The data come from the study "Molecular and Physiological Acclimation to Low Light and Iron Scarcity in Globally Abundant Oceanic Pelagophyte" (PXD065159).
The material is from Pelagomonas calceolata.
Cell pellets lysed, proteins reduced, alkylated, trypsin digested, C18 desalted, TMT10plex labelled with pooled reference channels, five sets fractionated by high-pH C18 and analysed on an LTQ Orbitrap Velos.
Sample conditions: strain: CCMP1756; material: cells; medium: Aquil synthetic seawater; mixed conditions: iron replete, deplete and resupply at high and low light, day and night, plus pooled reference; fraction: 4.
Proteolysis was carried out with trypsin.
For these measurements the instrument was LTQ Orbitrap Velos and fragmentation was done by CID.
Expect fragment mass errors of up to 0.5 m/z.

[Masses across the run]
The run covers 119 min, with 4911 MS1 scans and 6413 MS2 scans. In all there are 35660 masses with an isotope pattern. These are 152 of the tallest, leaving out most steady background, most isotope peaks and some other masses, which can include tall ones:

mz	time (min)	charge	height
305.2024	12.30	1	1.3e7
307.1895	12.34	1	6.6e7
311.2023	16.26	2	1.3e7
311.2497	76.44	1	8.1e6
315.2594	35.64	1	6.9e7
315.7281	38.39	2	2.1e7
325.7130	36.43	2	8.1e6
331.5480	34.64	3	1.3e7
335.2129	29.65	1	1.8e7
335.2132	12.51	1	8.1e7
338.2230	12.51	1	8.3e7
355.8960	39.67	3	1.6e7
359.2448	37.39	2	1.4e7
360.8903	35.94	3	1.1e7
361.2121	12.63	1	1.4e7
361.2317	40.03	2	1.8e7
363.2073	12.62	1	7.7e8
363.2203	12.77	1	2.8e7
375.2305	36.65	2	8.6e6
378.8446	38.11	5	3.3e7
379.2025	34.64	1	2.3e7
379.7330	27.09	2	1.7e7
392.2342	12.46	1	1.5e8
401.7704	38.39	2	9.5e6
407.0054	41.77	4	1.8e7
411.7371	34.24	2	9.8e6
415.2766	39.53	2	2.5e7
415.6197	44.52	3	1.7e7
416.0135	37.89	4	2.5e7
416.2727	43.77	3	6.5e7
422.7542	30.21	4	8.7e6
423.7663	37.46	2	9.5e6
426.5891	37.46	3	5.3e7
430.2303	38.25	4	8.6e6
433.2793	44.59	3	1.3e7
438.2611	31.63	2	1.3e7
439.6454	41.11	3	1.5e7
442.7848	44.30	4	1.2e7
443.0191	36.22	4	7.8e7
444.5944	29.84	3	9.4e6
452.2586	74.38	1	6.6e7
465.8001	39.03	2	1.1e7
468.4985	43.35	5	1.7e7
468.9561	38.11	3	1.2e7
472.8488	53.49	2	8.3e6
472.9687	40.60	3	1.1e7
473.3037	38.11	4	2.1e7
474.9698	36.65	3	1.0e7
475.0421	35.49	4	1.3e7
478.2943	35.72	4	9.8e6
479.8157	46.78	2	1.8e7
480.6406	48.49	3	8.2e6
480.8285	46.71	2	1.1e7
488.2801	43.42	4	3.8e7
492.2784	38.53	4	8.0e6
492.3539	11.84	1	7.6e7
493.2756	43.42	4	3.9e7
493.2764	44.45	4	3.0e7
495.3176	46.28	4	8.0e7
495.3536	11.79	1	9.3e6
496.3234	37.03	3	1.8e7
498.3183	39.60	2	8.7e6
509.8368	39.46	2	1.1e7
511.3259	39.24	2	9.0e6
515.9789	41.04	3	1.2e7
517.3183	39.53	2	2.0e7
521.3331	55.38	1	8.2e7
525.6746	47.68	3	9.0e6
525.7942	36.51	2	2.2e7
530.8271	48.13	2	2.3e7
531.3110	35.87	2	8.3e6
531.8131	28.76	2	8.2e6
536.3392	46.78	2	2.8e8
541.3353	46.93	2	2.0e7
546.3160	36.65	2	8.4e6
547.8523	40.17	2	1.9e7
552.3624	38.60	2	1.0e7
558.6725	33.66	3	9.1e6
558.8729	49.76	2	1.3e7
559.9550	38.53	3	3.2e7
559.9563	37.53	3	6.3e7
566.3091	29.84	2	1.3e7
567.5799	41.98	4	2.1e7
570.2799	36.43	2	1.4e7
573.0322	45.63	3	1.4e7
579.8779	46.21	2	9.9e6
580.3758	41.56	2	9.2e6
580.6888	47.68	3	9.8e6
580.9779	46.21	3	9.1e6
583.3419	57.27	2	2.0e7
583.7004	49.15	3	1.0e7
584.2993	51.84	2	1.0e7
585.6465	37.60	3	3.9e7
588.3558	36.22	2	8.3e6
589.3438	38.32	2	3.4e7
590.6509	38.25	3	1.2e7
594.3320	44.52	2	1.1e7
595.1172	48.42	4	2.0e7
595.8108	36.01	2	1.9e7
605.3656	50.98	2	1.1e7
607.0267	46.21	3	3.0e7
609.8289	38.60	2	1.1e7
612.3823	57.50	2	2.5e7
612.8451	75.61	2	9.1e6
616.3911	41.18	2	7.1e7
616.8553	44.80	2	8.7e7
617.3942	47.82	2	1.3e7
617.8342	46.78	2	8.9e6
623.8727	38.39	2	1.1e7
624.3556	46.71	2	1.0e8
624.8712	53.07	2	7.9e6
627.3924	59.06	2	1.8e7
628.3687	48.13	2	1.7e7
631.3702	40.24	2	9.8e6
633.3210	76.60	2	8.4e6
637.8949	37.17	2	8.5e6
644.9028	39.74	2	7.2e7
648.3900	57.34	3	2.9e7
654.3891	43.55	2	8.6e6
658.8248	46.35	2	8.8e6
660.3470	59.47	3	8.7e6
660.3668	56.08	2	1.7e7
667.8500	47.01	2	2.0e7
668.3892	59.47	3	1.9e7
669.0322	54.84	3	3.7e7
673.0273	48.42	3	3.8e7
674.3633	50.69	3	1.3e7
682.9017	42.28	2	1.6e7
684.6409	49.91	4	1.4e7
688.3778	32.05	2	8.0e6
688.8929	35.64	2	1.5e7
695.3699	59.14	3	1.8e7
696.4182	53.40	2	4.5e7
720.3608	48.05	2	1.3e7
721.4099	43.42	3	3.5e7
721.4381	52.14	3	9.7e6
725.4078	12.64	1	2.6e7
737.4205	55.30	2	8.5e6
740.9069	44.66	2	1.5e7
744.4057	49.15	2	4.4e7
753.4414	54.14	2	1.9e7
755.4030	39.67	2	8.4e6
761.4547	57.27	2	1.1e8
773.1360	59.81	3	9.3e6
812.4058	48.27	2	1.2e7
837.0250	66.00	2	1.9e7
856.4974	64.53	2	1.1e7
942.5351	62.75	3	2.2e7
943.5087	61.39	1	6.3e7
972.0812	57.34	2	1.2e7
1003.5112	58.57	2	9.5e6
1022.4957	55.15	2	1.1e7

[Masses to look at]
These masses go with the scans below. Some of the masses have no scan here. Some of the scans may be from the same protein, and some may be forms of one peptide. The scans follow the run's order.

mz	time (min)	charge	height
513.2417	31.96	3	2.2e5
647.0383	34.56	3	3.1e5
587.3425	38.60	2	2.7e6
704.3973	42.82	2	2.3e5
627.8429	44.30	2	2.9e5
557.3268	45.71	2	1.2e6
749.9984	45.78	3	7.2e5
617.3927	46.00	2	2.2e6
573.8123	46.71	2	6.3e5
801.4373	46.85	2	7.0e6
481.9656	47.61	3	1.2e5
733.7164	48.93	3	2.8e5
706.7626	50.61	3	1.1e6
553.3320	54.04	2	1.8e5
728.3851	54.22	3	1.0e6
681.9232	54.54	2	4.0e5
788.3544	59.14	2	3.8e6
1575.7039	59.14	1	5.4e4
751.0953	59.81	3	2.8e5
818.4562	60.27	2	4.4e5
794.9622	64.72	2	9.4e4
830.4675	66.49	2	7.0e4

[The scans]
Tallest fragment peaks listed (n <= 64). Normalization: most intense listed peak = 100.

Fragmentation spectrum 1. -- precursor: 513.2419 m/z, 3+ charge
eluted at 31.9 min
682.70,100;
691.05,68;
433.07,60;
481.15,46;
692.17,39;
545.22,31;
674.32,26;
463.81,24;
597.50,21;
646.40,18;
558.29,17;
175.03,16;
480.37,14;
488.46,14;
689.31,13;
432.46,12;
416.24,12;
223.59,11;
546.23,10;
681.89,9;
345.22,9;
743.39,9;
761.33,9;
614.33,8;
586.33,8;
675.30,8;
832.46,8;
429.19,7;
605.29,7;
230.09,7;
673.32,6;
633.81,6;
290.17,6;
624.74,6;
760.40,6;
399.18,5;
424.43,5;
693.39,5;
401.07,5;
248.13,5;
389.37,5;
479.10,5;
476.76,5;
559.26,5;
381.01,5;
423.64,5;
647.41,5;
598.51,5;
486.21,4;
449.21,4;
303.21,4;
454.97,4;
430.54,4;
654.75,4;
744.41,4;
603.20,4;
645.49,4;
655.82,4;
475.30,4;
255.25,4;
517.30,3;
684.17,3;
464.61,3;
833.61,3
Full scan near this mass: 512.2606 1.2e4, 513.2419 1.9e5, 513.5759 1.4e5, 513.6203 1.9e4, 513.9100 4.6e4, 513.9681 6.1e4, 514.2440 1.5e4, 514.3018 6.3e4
Possible identities:
1. (+229.16)-DAEESAMERDR, probability 0.99
Fragment ions:
y(1)	175.03
y(2)	290.17
y(3)++	223.59
y(6)++	389.37
y(7)++	433.07
y(10)++	597.50
b(1)	345.22
b(2)	416.24
b(3)	545.22
b(4)	674.32
b(5)	761.33
b(6)	832.46
b(9)++	624.74
b(10)++	682.70
y(3)-NH3	429.19
y(4)-NH3	558.29
y(5)-NH3	689.31
a(3)	517.30
b(3) iso1	546.23
y(4)-NH3 iso1	559.26
b(4) iso1	675.30
b(6) iso1	833.61

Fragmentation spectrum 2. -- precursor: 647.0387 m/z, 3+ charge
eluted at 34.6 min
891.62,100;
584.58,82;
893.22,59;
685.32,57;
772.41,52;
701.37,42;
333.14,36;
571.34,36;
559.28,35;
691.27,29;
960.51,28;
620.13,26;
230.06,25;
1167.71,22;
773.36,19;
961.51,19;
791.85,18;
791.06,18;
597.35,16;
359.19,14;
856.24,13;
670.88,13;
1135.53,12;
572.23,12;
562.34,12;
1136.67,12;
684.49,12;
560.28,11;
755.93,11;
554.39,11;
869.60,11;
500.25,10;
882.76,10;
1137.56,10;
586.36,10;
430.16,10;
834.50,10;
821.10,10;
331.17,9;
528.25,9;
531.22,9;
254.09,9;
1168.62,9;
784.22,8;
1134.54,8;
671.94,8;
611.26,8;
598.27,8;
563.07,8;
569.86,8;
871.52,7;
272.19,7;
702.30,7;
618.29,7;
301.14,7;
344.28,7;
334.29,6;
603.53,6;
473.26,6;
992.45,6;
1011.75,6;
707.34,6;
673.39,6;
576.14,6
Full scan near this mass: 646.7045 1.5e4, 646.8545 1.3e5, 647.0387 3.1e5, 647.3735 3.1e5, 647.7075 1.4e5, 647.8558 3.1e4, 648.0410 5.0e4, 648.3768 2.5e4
Possible identities:
1. (+229.16)-EAEAAAPAAK(+229.16)PTTPR, probability 0.99
Fragment ions:
y(2)	272.19
y(5)	571.34
y(7)++	500.25
y(9)	1167.71
y(9)++	584.58
y(10)++	620.13
y(12)++	691.27
y(13)++	755.93
y(14)++	791.06
b(1)	359.19
b(2)	430.16
b(3)	559.28
b(5)	701.37
b(6)	772.41
b(7)	869.60
b(10)++	685.32
b(12)++	784.22
b(13)++	834.50
y(2)-H2O	254.09
a(1)	331.17
a(3)	531.22
a(5)	673.39
b(3) iso1	560.28
y(5) iso1	572.23
b(5) iso1	702.30
b(6) iso1	773.36
y(9) iso1	1168.62

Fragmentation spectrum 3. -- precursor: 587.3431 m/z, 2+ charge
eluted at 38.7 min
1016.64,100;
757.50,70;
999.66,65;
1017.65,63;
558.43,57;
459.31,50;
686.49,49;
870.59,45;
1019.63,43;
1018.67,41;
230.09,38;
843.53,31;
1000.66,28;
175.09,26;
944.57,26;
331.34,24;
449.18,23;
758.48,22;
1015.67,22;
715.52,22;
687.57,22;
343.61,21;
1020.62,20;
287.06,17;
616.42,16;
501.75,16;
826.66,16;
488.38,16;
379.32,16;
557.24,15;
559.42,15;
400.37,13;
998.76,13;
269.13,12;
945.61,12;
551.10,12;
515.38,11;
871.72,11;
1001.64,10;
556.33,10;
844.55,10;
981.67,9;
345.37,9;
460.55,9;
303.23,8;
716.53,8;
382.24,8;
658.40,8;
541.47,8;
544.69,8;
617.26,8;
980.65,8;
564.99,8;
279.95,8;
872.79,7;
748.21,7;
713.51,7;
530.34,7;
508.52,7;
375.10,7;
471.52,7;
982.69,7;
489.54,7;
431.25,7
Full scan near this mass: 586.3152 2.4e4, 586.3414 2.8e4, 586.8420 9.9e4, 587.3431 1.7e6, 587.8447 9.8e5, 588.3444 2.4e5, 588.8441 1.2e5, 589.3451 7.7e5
Possible identities:
1. (+229.16)-TQVQALER, probability 0.98
Fragment ions:
y(1)	175.09
y(4)	488.38
y(5)	616.42
y(6)	715.52
y(7)	843.53
b(1)	331.34
b(2)	459.31
b(3)	558.43
b(4)	686.49
b(5)	757.50
b(6)	870.59
b(7)	999.66
b(3)-NH3	541.47
b(7)-H2O	981.67
a(1)	303.23
a(2)	431.25
a(3)	530.34
y(4) iso1	489.54
b(3) iso1	559.42
y(5) iso1	617.26
b(4) iso1	687.57
y(6) iso1	716.53
b(5) iso1	758.48
y(7) iso1	844.55
b(6) iso1	871.72
b(7) iso1	1000.66

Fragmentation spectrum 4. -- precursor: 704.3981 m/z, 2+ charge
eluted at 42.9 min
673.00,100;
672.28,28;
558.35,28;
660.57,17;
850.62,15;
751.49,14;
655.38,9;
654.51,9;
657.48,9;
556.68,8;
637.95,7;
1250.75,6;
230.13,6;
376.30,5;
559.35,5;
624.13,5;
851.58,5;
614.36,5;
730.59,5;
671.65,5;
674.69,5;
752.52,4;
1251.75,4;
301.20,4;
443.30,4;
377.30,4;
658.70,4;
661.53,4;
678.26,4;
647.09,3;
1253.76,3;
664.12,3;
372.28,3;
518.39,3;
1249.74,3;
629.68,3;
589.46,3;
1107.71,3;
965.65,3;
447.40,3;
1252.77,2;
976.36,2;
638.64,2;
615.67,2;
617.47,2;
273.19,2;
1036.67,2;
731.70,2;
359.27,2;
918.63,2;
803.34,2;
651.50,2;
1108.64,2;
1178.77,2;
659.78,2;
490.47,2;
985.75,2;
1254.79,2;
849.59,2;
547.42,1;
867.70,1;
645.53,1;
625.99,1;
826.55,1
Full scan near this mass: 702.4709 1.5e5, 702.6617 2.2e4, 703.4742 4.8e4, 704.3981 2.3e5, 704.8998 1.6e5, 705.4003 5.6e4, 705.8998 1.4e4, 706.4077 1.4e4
Possible identities:
1. (+229.16)-AAADVPK(+229.16)YD, probability 0.99
Fragment ions:
y(3)	654.51
y(4)	751.49
y(4)++	376.30
y(5)	850.62
y(6)	965.65
y(7)	1036.67
y(8)	1107.71
b(1)	301.20
b(2)	372.28
b(3)	443.30
b(4)	558.35
b(5)	657.48
a(1)	273.19
b(4) iso1	559.35
y(4) iso1	752.52
y(5) iso1	851.58
y(8) iso1	1108.64

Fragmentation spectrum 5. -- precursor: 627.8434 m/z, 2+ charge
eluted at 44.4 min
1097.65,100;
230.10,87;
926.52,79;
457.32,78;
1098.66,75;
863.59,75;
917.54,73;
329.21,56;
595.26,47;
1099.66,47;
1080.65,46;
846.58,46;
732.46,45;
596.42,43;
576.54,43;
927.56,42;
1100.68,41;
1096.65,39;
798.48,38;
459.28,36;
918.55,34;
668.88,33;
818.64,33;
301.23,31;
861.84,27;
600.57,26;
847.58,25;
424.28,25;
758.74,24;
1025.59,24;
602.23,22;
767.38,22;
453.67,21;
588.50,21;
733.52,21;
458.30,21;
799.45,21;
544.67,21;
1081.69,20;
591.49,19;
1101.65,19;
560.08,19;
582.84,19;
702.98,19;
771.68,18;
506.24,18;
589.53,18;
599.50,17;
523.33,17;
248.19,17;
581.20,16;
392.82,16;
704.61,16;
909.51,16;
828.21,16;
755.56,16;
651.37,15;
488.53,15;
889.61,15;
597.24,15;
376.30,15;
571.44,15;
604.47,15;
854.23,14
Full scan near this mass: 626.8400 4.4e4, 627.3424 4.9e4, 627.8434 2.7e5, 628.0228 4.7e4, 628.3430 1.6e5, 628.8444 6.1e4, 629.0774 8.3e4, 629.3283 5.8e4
Possible identities:
1. (+229.16)-VQFQNAYR, probability 0.99
Fragment ions:
y(4)	523.33
y(5)	651.37
y(6)	798.48
y(7)	926.52
b(1)	329.21
b(2)	457.32
b(3)	604.47
b(4)	732.46
b(5)	846.58
b(6)	917.54
b(7)	1080.65
y(4)-NH3	506.24
y(7)-NH3	909.51
a(1)	301.23
a(3)	576.54
a(6)	889.61
b(2) iso1	458.30
b(4) iso1	733.52
y(6) iso1	799.45
b(5) iso1	847.58
b(6) iso1	918.55
y(7) iso1	927.56
b(7) iso1	1081.69

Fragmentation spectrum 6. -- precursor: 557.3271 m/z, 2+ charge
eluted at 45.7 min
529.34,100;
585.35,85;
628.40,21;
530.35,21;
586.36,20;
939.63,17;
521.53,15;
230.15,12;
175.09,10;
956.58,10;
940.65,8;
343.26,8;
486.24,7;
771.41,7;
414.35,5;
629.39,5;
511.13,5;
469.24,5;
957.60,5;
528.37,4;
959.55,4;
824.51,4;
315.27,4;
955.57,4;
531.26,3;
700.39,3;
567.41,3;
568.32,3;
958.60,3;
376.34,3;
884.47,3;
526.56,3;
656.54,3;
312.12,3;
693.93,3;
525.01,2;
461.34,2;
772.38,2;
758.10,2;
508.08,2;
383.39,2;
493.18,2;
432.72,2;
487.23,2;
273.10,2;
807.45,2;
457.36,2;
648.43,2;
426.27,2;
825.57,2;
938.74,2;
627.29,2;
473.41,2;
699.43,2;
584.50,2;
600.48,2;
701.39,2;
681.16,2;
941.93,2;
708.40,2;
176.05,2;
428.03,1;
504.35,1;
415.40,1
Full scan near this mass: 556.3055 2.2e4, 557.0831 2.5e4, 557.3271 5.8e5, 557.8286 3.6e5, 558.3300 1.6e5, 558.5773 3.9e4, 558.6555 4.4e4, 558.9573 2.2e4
Possible identities:
1. (+229.16)-LADVPVDR, probability 0.99
Fragment ions:
y(1)	175.09
y(4)	486.24
y(5)	585.35
y(6)	700.39
y(7)	771.41
b(1)	343.26
b(2)	414.35
b(3)	529.34
b(4)	628.40
b(6)	824.51
b(7)	939.63
y(2)-NH3	273.10
y(4)-NH3	469.24
y(5)-H2O	567.41
a(1)	315.27
b(2) iso1	415.40
y(4) iso1	487.23
b(3) iso1	530.35
y(5) iso1	586.36
b(4) iso1	629.39
y(6) iso1	701.39
y(7) iso1	772.38
b(6) iso1	825.57
b(7) iso1	940.65

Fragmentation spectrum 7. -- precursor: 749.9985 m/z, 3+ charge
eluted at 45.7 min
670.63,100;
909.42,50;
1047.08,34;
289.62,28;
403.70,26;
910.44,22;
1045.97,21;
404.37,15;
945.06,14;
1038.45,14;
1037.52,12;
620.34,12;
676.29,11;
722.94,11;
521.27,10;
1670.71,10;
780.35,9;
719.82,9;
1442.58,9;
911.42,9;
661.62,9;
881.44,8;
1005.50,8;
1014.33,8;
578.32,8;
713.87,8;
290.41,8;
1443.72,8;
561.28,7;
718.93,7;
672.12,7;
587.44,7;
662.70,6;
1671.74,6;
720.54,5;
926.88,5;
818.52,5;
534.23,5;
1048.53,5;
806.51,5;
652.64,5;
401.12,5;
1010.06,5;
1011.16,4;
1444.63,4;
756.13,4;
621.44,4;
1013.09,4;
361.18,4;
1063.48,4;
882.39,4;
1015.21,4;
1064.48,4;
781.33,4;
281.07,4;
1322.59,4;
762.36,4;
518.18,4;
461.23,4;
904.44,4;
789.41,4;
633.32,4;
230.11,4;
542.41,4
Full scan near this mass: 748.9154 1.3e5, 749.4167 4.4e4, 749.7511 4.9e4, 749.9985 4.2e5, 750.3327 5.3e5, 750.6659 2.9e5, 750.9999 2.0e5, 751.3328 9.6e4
Possible identities:
1. (+229.16)-MC(+57.02)VC(+57.02)EPGYTDIDC(+57.02)SRR, probability 0.99
Fragment ions:
y(4)	578.32
y(4)++	289.62
y(6)	806.51
y(6)++	403.70
y(7)++	461.23
y(11)++	670.63
b(1)	361.18
b(2)	521.27
b(3)	620.34
b(4)	780.35
b(5)	909.42
b(7)	1063.48
b(10)	1442.58
b(12)	1670.71
b(15)++	1037.52
y(4)-NH3	561.28
y(5)-NH3	676.29
y(6)-NH3	789.41
y(7)-NH3	904.44
y(8)-NH3	1005.50
y(11)-NH3	1322.59
b(4)-H2O	762.36
a(5)	881.44
b(3) iso1	621.44
b(4) iso1	781.33
b(5) iso1	910.44
b(10) iso1	1443.72
b(12) iso1	1671.74

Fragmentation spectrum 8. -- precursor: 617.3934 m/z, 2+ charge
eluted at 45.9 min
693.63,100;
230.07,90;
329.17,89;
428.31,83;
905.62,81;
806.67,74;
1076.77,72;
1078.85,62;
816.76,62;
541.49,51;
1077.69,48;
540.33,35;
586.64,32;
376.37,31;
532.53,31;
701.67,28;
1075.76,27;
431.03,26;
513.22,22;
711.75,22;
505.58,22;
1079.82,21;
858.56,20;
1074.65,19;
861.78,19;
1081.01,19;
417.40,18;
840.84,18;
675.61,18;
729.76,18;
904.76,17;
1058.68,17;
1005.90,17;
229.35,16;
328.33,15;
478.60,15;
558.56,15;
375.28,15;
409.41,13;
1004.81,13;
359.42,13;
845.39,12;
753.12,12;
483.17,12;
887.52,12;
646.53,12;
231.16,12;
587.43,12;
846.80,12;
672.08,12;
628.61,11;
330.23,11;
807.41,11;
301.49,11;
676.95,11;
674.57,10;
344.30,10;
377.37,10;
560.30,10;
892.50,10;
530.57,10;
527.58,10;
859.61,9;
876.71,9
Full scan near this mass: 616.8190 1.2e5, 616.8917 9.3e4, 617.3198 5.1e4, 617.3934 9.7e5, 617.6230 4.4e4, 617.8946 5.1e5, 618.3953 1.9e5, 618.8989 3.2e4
Possible identities:
1. (+229.16)-VVLSTEK(+229.16), probability 0.85
Fragment ions:
y(1)	376.37
y(2)	505.58
y(4)	693.63
y(5)	806.67
y(6)	905.62
b(1)	329.17
b(2)	428.31
b(3)	541.49
b(4)	628.61
b(6)	858.56
y(1)-NH3	359.42
y(1) iso1	377.37
b(6) iso1	859.61

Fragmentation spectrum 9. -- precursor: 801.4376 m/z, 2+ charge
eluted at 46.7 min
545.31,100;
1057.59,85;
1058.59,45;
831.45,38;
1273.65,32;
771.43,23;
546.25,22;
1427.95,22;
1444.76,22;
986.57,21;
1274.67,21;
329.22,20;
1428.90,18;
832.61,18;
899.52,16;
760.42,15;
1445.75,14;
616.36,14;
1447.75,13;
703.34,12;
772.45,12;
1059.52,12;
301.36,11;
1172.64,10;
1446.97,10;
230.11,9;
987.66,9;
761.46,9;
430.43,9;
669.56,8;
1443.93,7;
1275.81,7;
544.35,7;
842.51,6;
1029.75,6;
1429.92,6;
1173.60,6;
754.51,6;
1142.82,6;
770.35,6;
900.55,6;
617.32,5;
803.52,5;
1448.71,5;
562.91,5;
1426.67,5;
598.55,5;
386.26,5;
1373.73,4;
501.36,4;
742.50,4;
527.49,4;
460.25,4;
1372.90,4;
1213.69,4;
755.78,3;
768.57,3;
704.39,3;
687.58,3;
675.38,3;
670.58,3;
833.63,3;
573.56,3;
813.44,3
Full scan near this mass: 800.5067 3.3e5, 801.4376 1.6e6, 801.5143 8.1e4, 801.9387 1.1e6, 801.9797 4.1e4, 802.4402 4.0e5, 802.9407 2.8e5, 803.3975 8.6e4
Possible identities:
1. (+229.16)-VTDASGAPTLAVDR, probability 0.99
Fragment ions:
y(4)	460.25
y(7)	771.43
y(7)++	386.26
y(8)	842.51
y(9)	899.52
y(10)	986.57
y(11)	1057.59
y(12)	1172.64
y(13)	1273.65
b(1)	329.22
b(2)	430.43
b(3)	545.31
b(4)	616.36
b(5)	703.34
b(6)	760.42
b(7)	831.45
b(11)	1213.69
y(7)-NH3	754.51
b(6)-H2O	742.50
b(7)-H2O	813.44
a(1)	301.36
a(5)	675.38
a(7)	803.52
b(3) iso1	546.25
b(4) iso1	617.32
b(5) iso1	704.39
b(6) iso1	761.46
y(7) iso1	772.45
b(7) iso1	832.61
y(10) iso1	987.66
y(11) iso1	1058.59
y(12) iso1	1173.60
y(13) iso1	1274.67

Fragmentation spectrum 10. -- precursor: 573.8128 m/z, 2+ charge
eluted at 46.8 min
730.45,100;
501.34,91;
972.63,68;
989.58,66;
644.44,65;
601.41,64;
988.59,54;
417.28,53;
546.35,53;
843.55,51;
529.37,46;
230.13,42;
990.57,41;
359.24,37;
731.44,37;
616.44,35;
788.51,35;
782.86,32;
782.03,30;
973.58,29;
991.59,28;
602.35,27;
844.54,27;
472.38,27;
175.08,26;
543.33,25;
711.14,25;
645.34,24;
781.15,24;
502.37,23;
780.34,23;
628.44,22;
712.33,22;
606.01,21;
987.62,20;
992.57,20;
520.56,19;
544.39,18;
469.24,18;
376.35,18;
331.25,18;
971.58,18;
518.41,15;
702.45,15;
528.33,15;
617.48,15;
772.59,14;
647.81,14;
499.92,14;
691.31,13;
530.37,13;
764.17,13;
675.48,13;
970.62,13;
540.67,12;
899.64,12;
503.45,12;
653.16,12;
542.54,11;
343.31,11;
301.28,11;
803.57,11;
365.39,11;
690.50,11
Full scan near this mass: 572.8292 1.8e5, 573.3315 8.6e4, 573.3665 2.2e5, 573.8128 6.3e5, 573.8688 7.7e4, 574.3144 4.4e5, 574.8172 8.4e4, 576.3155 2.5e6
Possible identities:
1. (+229.16)-ELEEIER, probability 0.50
2. (+229.16)-ELEELER, probability 0.50
The sequence fits with Ile and with Leu.
Fragment ions, taking the likeliest candidate:
y(1)	175.08
y(3)	417.28
y(4)	546.35
y(5)	675.48
y(6)	788.51
b(1)	359.24
b(2)	472.38
b(3)	601.41
b(4)	730.45
b(5)	843.55
b(6)	972.63
y(4)-H2O	528.33
a(1)	331.25
a(4)	702.45
b(3) iso1	602.35
b(4) iso1	731.44
b(5) iso1	844.54
b(6) iso1	973.58

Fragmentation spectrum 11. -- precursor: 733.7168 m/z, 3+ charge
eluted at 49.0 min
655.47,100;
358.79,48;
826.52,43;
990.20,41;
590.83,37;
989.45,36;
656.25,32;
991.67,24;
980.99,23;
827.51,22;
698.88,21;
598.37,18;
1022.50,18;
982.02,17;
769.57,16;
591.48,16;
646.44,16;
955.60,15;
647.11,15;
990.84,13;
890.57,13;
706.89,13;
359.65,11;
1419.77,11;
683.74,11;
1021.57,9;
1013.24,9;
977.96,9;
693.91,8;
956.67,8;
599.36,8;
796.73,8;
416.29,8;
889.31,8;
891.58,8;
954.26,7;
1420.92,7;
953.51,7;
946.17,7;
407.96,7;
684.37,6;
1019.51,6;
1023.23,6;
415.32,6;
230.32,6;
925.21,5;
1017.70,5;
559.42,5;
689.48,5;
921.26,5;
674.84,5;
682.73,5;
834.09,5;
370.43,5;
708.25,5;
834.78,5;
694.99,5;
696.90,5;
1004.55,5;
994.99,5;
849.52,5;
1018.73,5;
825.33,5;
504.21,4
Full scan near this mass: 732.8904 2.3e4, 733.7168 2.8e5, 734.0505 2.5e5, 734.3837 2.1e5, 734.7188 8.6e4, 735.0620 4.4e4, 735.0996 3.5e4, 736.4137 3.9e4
Possible identities:
1. (+229.16)-GM(+15.99)VEIDEYGEDK(+229.16)LAR, probability 0.99
Fragment ions:
y(4)++	358.79
y(7)	1017.70
y(8)++	590.83
y(9)++	655.47
y(11)++	769.57
y(12)++	834.09
b(6)	890.57
b(7)	1019.51
b(12)++	921.26
b(13)++	977.96
b(14)++	1013.24
y(9)-H2O++	646.44
b(2)-H2O or y(5)++	416.29
b(6) iso1	891.58

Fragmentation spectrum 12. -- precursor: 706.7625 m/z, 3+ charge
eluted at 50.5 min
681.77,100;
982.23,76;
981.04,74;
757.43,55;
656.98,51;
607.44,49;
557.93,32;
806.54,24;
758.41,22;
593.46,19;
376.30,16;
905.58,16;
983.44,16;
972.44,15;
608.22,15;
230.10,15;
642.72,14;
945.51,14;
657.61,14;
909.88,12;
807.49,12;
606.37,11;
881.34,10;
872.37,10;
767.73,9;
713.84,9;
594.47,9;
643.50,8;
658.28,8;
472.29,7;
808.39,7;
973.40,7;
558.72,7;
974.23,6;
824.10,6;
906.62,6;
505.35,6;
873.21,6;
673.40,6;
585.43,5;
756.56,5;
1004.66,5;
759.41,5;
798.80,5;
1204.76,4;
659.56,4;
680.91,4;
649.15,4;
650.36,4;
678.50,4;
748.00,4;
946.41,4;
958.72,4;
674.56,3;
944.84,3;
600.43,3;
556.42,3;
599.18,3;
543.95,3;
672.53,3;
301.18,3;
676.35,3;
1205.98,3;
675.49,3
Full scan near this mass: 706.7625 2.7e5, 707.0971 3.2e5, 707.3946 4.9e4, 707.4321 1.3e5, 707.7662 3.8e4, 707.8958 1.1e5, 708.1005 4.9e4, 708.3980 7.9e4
Relative to scan 8, the neutral mass is about 884.49 Da heavier. Recurring here: scan 8's y(1), y(2), y(5) and y(6).
Possible identities:
1. (+229.16)-AGNLGDK(+229.16)VVLSTEK(+229.16), probability 0.99
Fragment ions:
y(1)	376.30
y(2)	505.35
y(3)	606.37
y(5)	806.54
y(6)	905.58
y(7)	1004.66
y(8)++	681.77
y(10)++	767.73
y(11)++	824.10
y(12)++	881.34
y(13)++	909.88
b(1)	301.18
b(3)	472.29
b(4)	585.43
b(6)	757.43
b(7)++	557.93
b(8)++	607.44
b(9)++	656.98
b(10)++	713.84
y(4)-NH3	676.35
b(11)-H2O++	748.00
b(13)++ or y(12)-H2O++	872.37
b(6) iso1	758.41
y(6) iso1	906.62

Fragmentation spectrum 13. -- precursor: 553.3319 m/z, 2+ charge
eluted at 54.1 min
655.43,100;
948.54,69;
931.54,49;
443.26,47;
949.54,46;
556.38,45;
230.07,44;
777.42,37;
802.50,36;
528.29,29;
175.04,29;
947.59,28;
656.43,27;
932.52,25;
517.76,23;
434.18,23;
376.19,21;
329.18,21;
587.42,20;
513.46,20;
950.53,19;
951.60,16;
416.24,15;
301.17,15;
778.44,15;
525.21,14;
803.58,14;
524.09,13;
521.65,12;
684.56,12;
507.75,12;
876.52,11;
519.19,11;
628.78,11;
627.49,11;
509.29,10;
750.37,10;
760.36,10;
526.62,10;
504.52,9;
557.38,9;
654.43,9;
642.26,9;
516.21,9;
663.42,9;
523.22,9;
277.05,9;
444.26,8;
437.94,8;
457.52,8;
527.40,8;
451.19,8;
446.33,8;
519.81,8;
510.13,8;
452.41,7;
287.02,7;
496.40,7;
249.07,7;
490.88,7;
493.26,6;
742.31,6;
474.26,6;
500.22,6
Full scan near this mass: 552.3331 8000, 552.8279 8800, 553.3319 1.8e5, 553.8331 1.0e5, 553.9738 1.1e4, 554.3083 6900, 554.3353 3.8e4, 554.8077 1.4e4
Possible identities:
1. (+229.16)-VNIVFER, probability 0.99
Fragment ions:
y(1)	175.04
y(3)	451.19
y(5)	663.42
y(6)	777.42
b(1)	329.18
b(2)	443.26
b(3)	556.38
b(4)	655.43
b(5)	802.50
b(6)	931.54
y(2)-NH3	287.02
y(3)-NH3	434.18
y(6)-NH3	760.36
a(1)	301.17
a(3)	528.29
b(2) iso1	444.26
b(3) iso1	557.38
b(4) iso1	656.43
y(6) iso1	778.44
b(5) iso1	803.58
b(6) iso1	932.52

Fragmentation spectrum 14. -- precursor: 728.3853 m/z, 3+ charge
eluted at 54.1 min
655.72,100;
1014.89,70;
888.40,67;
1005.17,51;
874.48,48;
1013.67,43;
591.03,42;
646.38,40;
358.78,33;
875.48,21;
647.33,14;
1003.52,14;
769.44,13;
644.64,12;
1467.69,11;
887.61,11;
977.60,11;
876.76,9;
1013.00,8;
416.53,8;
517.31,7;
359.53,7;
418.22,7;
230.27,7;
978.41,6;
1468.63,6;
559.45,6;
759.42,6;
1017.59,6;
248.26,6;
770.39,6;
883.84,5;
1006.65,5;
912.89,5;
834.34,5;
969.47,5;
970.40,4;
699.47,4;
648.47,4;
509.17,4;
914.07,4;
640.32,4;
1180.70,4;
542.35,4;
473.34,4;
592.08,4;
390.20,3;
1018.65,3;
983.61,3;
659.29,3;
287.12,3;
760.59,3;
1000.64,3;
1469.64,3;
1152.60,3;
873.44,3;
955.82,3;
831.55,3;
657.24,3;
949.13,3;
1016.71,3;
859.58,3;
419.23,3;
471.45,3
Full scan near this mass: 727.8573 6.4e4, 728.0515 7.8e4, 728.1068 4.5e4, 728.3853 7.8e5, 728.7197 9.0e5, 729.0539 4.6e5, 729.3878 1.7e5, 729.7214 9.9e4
Against scan 11, this peptide measures about 15.99 Da lighter. Recurring here: that scan's y(4)++, y(7), y(8)++, y(9)++ and y(11)++. Moved by the same mass, divided by the ion's charge: scan 11's b(6) to 874.48, b(7) to 1003.52, b(12)++ to 912.89, b(13)++ to 969.47, b(14)++ to 1005.17.
Possible identities:
1. (+229.16)-GMVEIDEYGEDK(+229.16)LAR, probability 0.99
Fragment ions:
y(4)++	358.78
y(5)	831.55
y(7)	1017.59
y(8)	1180.70
y(8)++	591.03
y(9)++	655.72
y(11)++	769.44
y(14)++	949.13
b(1)	287.12
b(2)	418.22
b(3)	517.31
b(4)	646.38
b(5)	759.42
b(6)	874.48
b(7)	1003.52
b(11)	1467.69
b(12)++	912.89
b(13)++	969.47
b(14)++	1005.17
y(4)-NH3	699.47
a(2)	390.20
b(2) iso1	419.23
b(4) iso1	647.33
b(5) iso1	760.59
b(6) iso1	875.48
y(7) iso1	1018.65
b(11) iso1	1468.63

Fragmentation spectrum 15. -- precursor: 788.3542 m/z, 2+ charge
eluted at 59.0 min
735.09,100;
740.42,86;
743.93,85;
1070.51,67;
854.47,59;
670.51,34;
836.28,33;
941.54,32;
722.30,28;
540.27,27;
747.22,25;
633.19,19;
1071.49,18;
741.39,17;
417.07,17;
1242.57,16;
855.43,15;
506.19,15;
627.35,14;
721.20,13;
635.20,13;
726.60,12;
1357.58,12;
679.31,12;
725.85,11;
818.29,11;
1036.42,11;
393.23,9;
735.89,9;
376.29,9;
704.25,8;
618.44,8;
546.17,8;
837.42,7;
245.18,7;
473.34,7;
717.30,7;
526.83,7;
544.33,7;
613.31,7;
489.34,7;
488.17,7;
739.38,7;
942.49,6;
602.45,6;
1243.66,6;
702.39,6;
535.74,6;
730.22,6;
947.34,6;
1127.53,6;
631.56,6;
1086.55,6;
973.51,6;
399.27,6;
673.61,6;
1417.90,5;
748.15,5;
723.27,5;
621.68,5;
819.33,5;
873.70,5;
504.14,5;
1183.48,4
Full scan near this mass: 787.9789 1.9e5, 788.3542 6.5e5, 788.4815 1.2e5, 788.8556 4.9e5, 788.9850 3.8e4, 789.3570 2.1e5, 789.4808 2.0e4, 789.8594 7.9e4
Possible identities:
1. (+229.16)-YFSINSEGDDEA, probability 0.99
Fragment ions:
y(5)	506.19
y(6)	635.20
y(7)	722.30
y(8)	836.28
y(10)	1036.42
y(11)	1183.48
b(1)	393.23
b(2)	540.27
b(3)	627.35
b(4)	740.42
b(5)	854.47
b(6)	941.54
b(7)	1070.51
b(8)	1127.53
b(9)	1242.57
b(10)	1357.58
y(5)-H2O	488.17
y(7)-H2O	704.25
y(8)-H2O	818.29
y(7) iso1	723.27
b(4) iso1	741.39
b(5) iso1	855.43
b(6) iso1	942.49
b(7) iso1	1071.49
b(9) iso1	1243.66

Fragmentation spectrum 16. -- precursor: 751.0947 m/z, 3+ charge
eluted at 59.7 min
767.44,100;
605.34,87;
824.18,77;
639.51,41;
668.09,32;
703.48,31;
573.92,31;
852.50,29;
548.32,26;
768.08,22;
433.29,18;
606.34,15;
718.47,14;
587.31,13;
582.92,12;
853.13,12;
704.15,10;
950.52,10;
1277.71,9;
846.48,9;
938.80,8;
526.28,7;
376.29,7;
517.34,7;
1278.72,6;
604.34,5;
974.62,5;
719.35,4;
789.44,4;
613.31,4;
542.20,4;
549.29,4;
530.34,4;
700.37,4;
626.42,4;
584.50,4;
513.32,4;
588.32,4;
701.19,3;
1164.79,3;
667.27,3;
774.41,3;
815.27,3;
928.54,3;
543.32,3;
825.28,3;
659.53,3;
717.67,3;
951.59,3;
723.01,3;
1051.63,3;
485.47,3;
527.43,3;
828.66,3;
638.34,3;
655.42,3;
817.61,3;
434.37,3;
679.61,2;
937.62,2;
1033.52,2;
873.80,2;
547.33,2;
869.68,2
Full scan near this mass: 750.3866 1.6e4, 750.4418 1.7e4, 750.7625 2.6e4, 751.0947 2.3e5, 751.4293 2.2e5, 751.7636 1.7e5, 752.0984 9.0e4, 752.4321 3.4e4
Possible identities:
1. (+229.16)-YQTQTVTLIGAGALGDGK(+229.16), probability 0.99
Fragment ions:
y(1)	376.29
y(2)	433.29
y(3)	548.32
y(4)	605.34
y(5)	718.47
y(6)	789.44
y(7)	846.48
y(9)	974.62
b(6)	950.52
b(7)	1051.63
b(8)	1164.79
b(8)++	582.92
b(9)	1277.71
b(9)++	639.51
b(10)++	668.09
b(11)++	703.48
b(13)++	767.44
b(14)++	824.18
b(15)++	852.50
y(3)-H2O	530.34
y(4)-H2O	587.31
y(5)-H2O	700.37
b(3)-H2O	604.34
b(7)-H2O	1033.52
y(2) iso1	434.37
y(3) iso1	549.29
y(4) iso1	606.34
y(5) iso1	719.35
b(6) iso1	951.59
b(9) iso1	1278.72

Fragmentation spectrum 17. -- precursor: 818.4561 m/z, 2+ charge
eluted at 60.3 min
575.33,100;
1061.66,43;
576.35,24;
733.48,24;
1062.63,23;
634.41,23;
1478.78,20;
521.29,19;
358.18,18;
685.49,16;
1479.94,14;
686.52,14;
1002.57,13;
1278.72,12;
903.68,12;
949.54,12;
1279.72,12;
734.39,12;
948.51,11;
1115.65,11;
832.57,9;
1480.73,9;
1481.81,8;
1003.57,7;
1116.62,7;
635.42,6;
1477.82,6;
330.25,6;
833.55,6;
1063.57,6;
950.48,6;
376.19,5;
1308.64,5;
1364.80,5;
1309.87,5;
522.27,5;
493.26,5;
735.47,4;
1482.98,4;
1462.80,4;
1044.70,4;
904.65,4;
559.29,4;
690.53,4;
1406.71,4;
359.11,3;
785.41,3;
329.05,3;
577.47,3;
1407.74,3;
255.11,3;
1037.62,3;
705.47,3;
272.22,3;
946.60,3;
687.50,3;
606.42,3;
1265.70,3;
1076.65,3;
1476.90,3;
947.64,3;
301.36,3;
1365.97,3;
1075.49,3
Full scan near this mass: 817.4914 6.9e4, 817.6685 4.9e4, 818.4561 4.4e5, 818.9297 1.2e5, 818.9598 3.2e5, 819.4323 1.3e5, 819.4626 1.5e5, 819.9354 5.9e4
Possible identities:
1. (+229.16)-QYLVVNDFGVPR, probability 0.99
Fragment ions:
y(2)	272.22
y(5)	575.33
y(6)	690.53
y(8)	903.68
y(9)	1002.57
y(10)	1115.65
y(11)	1278.72
b(1)	358.18
b(2)	521.29
b(3)	634.41
b(4)	733.48
b(5)	832.57
b(6)	946.60
b(7)	1061.66
b(9)	1265.70
b(10)	1364.80
y(2)-NH3	255.11
b(7)-NH3	1044.70
a(1)	330.25
a(3)	606.42
a(4)	705.47
b(1) iso1	359.11
b(2) iso1	522.27
y(5) iso1	576.35
b(3) iso1	635.42
b(4) iso1	734.39
b(5) iso1	833.55
y(8) iso1	904.65
y(9) iso1	1003.57
b(7) iso1	1062.63
y(10) iso1	1116.62
y(11) iso1	1279.72
b(10) iso1	1365.97

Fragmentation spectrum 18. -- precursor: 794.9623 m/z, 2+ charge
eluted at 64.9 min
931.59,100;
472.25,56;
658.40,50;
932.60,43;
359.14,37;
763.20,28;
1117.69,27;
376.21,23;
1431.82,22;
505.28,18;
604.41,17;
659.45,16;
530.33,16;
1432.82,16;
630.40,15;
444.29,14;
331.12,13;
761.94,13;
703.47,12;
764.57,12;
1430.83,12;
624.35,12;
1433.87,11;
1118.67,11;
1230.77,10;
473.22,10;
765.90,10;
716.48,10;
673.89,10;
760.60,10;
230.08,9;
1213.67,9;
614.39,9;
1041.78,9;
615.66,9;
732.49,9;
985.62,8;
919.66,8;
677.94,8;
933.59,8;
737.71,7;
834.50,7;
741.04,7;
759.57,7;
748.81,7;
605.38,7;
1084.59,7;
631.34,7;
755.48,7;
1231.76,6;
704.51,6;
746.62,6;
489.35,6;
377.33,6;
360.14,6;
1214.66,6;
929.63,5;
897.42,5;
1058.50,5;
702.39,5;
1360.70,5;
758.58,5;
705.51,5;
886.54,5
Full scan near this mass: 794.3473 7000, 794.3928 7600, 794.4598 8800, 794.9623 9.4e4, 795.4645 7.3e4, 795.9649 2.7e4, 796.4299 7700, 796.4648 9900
Possible identities:
1. (+229.16)-EIWPMVVEK(+229.16), probability 0.99
Fragment ions:
y(1)	376.21
y(2)	505.28
y(3)	604.41
y(4)	703.47
y(5)	834.50
y(6)	931.59
y(7)	1117.69
y(8)	1230.77
b(1)	359.14
b(2)	472.25
b(3)	658.40
b(4)	755.48
b(5)	886.54
b(6)	985.62
b(7)	1084.59
b(8)	1213.67
a(1)	331.12
a(2)	444.29
a(3)	630.40
b(1) iso1	360.14
y(1) iso1	377.33
b(2) iso1	473.22
y(3) iso1	605.38
b(3) iso1	659.45
y(4) iso1	704.51
y(6) iso1	932.60
y(7) iso1	1118.67
b(8) iso1	1214.66
y(8) iso1	1231.76

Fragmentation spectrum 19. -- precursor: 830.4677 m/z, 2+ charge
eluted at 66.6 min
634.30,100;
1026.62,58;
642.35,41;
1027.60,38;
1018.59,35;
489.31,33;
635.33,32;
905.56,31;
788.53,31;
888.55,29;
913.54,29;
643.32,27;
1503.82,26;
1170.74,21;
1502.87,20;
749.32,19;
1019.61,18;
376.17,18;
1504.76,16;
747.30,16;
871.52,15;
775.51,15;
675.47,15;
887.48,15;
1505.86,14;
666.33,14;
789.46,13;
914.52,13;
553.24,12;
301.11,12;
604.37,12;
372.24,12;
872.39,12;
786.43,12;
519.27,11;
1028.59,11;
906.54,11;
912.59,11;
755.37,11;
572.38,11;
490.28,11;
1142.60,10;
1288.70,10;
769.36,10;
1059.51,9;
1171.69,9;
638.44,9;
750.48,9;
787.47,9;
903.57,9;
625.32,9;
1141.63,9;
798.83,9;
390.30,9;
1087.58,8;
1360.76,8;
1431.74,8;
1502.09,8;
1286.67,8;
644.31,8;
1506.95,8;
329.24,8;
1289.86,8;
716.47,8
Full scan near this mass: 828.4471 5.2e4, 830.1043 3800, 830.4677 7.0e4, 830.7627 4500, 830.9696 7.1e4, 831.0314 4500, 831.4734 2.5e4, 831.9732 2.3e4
Possible identities:
1. (+229.16)-AAFDISAIPGLAER, probability 0.99
Fragment ions:
y(6)	642.35
y(7)	755.37
y(9)	913.54
y(10)	1026.62
y(11)	1141.63
y(12)	1288.70
b(1)	301.11
b(2)	372.24
b(3)	519.27
b(4)	634.30
b(5)	747.30
b(7)	905.56
b(8)	1018.59
y(6)-NH3	625.32
b(7)-H2O	887.48
b(4) iso1	635.33
b(7) iso1	906.54
y(9) iso1	914.52
b(8) iso1	1019.61
y(10) iso1	1027.60
y(12) iso1	1289.86

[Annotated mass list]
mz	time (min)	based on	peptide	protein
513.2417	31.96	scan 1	(+229.16)-DAEESAMERDR	Sfi1 spindle body domain-containing protein (A0A8J2SQA0)
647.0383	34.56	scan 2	(+229.16)-EAEAAAPAAK(+229.16)PTTPR	Uncharacterized protein (A0A8J2WVF9)
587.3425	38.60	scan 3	(+229.16)-TQVQALER	3-isopropylmalate dehydratase (A0A7S4E7L2)
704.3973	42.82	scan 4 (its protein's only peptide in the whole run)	(+229.16)-AAADVPK(+229.16)YD	Selenoprotein F/M domain-containing protein (A0A6S8S905) (rests on one peptide)
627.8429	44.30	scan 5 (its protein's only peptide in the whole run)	(+229.16)-VQFQNAYR	Ribosomal protein L2 C-terminal domain-containing protein (A0A8J2T131) (rests on one peptide)
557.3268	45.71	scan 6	(+229.16)-LADVPVDR	3-isopropylmalate dehydratase (A0A7S4E7L2)
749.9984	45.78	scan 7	(+229.16)-MC(+57.02)VC(+57.02)EPGYTDIDC(+57.02)SRR	EGF-like domain-containing protein (A0A8J2X3H4)
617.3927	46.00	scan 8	(+229.16)-VVLSTEK(+229.16)	Large ribosomal subunit protein eL22 (A0A8J2SX09)
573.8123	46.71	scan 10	(+229.16)-ELEEIER (I or L uncertain)	Sfi1 spindle body domain-containing protein (A0A8J2SQA0)
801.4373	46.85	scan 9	(+229.16)-VTDASGAPTLAVDR	EGF-like domain-containing protein (A0A8J2X3H4)
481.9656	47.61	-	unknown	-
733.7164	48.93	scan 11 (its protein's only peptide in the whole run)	(+229.16)-GM(+15.99)VEIDEYGEDK(+229.16)LAR	Uncharacterized protein (A0A8J2WTM2) (rests on one peptide)
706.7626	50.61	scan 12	(+229.16)-AGNLGDK(+229.16)VVLSTEK(+229.16)	Large ribosomal subunit protein eL22 (A0A8J2SX09)
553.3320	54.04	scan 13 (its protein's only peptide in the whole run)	(+229.16)-VNIVFER	Plastid lipid-associated protein/fibrillin conserved domain-containing protein (A0A8J2SAY8) (rests on one peptide)
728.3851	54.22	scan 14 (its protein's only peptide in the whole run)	(+229.16)-GMVEIDEYGEDK(+229.16)LAR	Uncharacterized protein (A0A8J2WTM2) (rests on one peptide)
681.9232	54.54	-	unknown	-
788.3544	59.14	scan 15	(+229.16)-YFSINSEGDDEA	Large ribosomal subunit protein eL22 (A0A8J2SX09)
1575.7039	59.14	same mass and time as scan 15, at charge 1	(+229.16)-YFSINSEGDDEA	Large ribosomal subunit protein eL22 (A0A8J2SX09)
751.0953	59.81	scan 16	(+229.16)-YQTQTVTLIGAGALGDGK(+229.16)	EGF-like domain-containing protein (A0A8J2X3H4)
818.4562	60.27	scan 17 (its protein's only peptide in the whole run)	(+229.16)-QYLVVNDFGVPR	alanine--glyoxylate transaminase (A0A7S4A675) (rests on one peptide)
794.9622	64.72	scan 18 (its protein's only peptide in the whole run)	(+229.16)-EIWPMVVEK(+229.16)	Calpain catalytic domain-containing protein (A0A8J2SWA4) (rests on one peptide)
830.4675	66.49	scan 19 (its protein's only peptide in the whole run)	(+229.16)-AAFDISAIPGLAER	Ribosomal RNA-processing protein 43 (A0A7S4E2Q9) (rests on one peptide)

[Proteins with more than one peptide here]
- Scans 1 and 10: 2 peptides of Sfi1 spindle body domain-containing protein (PECAL_3P13530, A0A8J2SQA0). These scans cover residues 50-60 and 226-232 of its 665 residues.
- Scans 3 and 6: 2 peptides of 3-isopropylmalate dehydratase (PCAL00307_LOCUS10087, A0A7S4E7L2). These scans cover residues 130-137 and 383-390 of its 801 residues.
- Scans 7, 9 and 16: 3 peptides of EGF-like domain-containing protein (PECAL_6P06150, A0A8J2X3H4). These scans cover residues 165-180, 201-218 and 417-430 of its 514 residues.
- Scans 8, 12 and 15: 3 peptides of Large ribosomal subunit protein eL22 (PECAL_4P18120, A0A8J2SX09). These scans cover residues 65-78 and 126-137 of its 137 residues.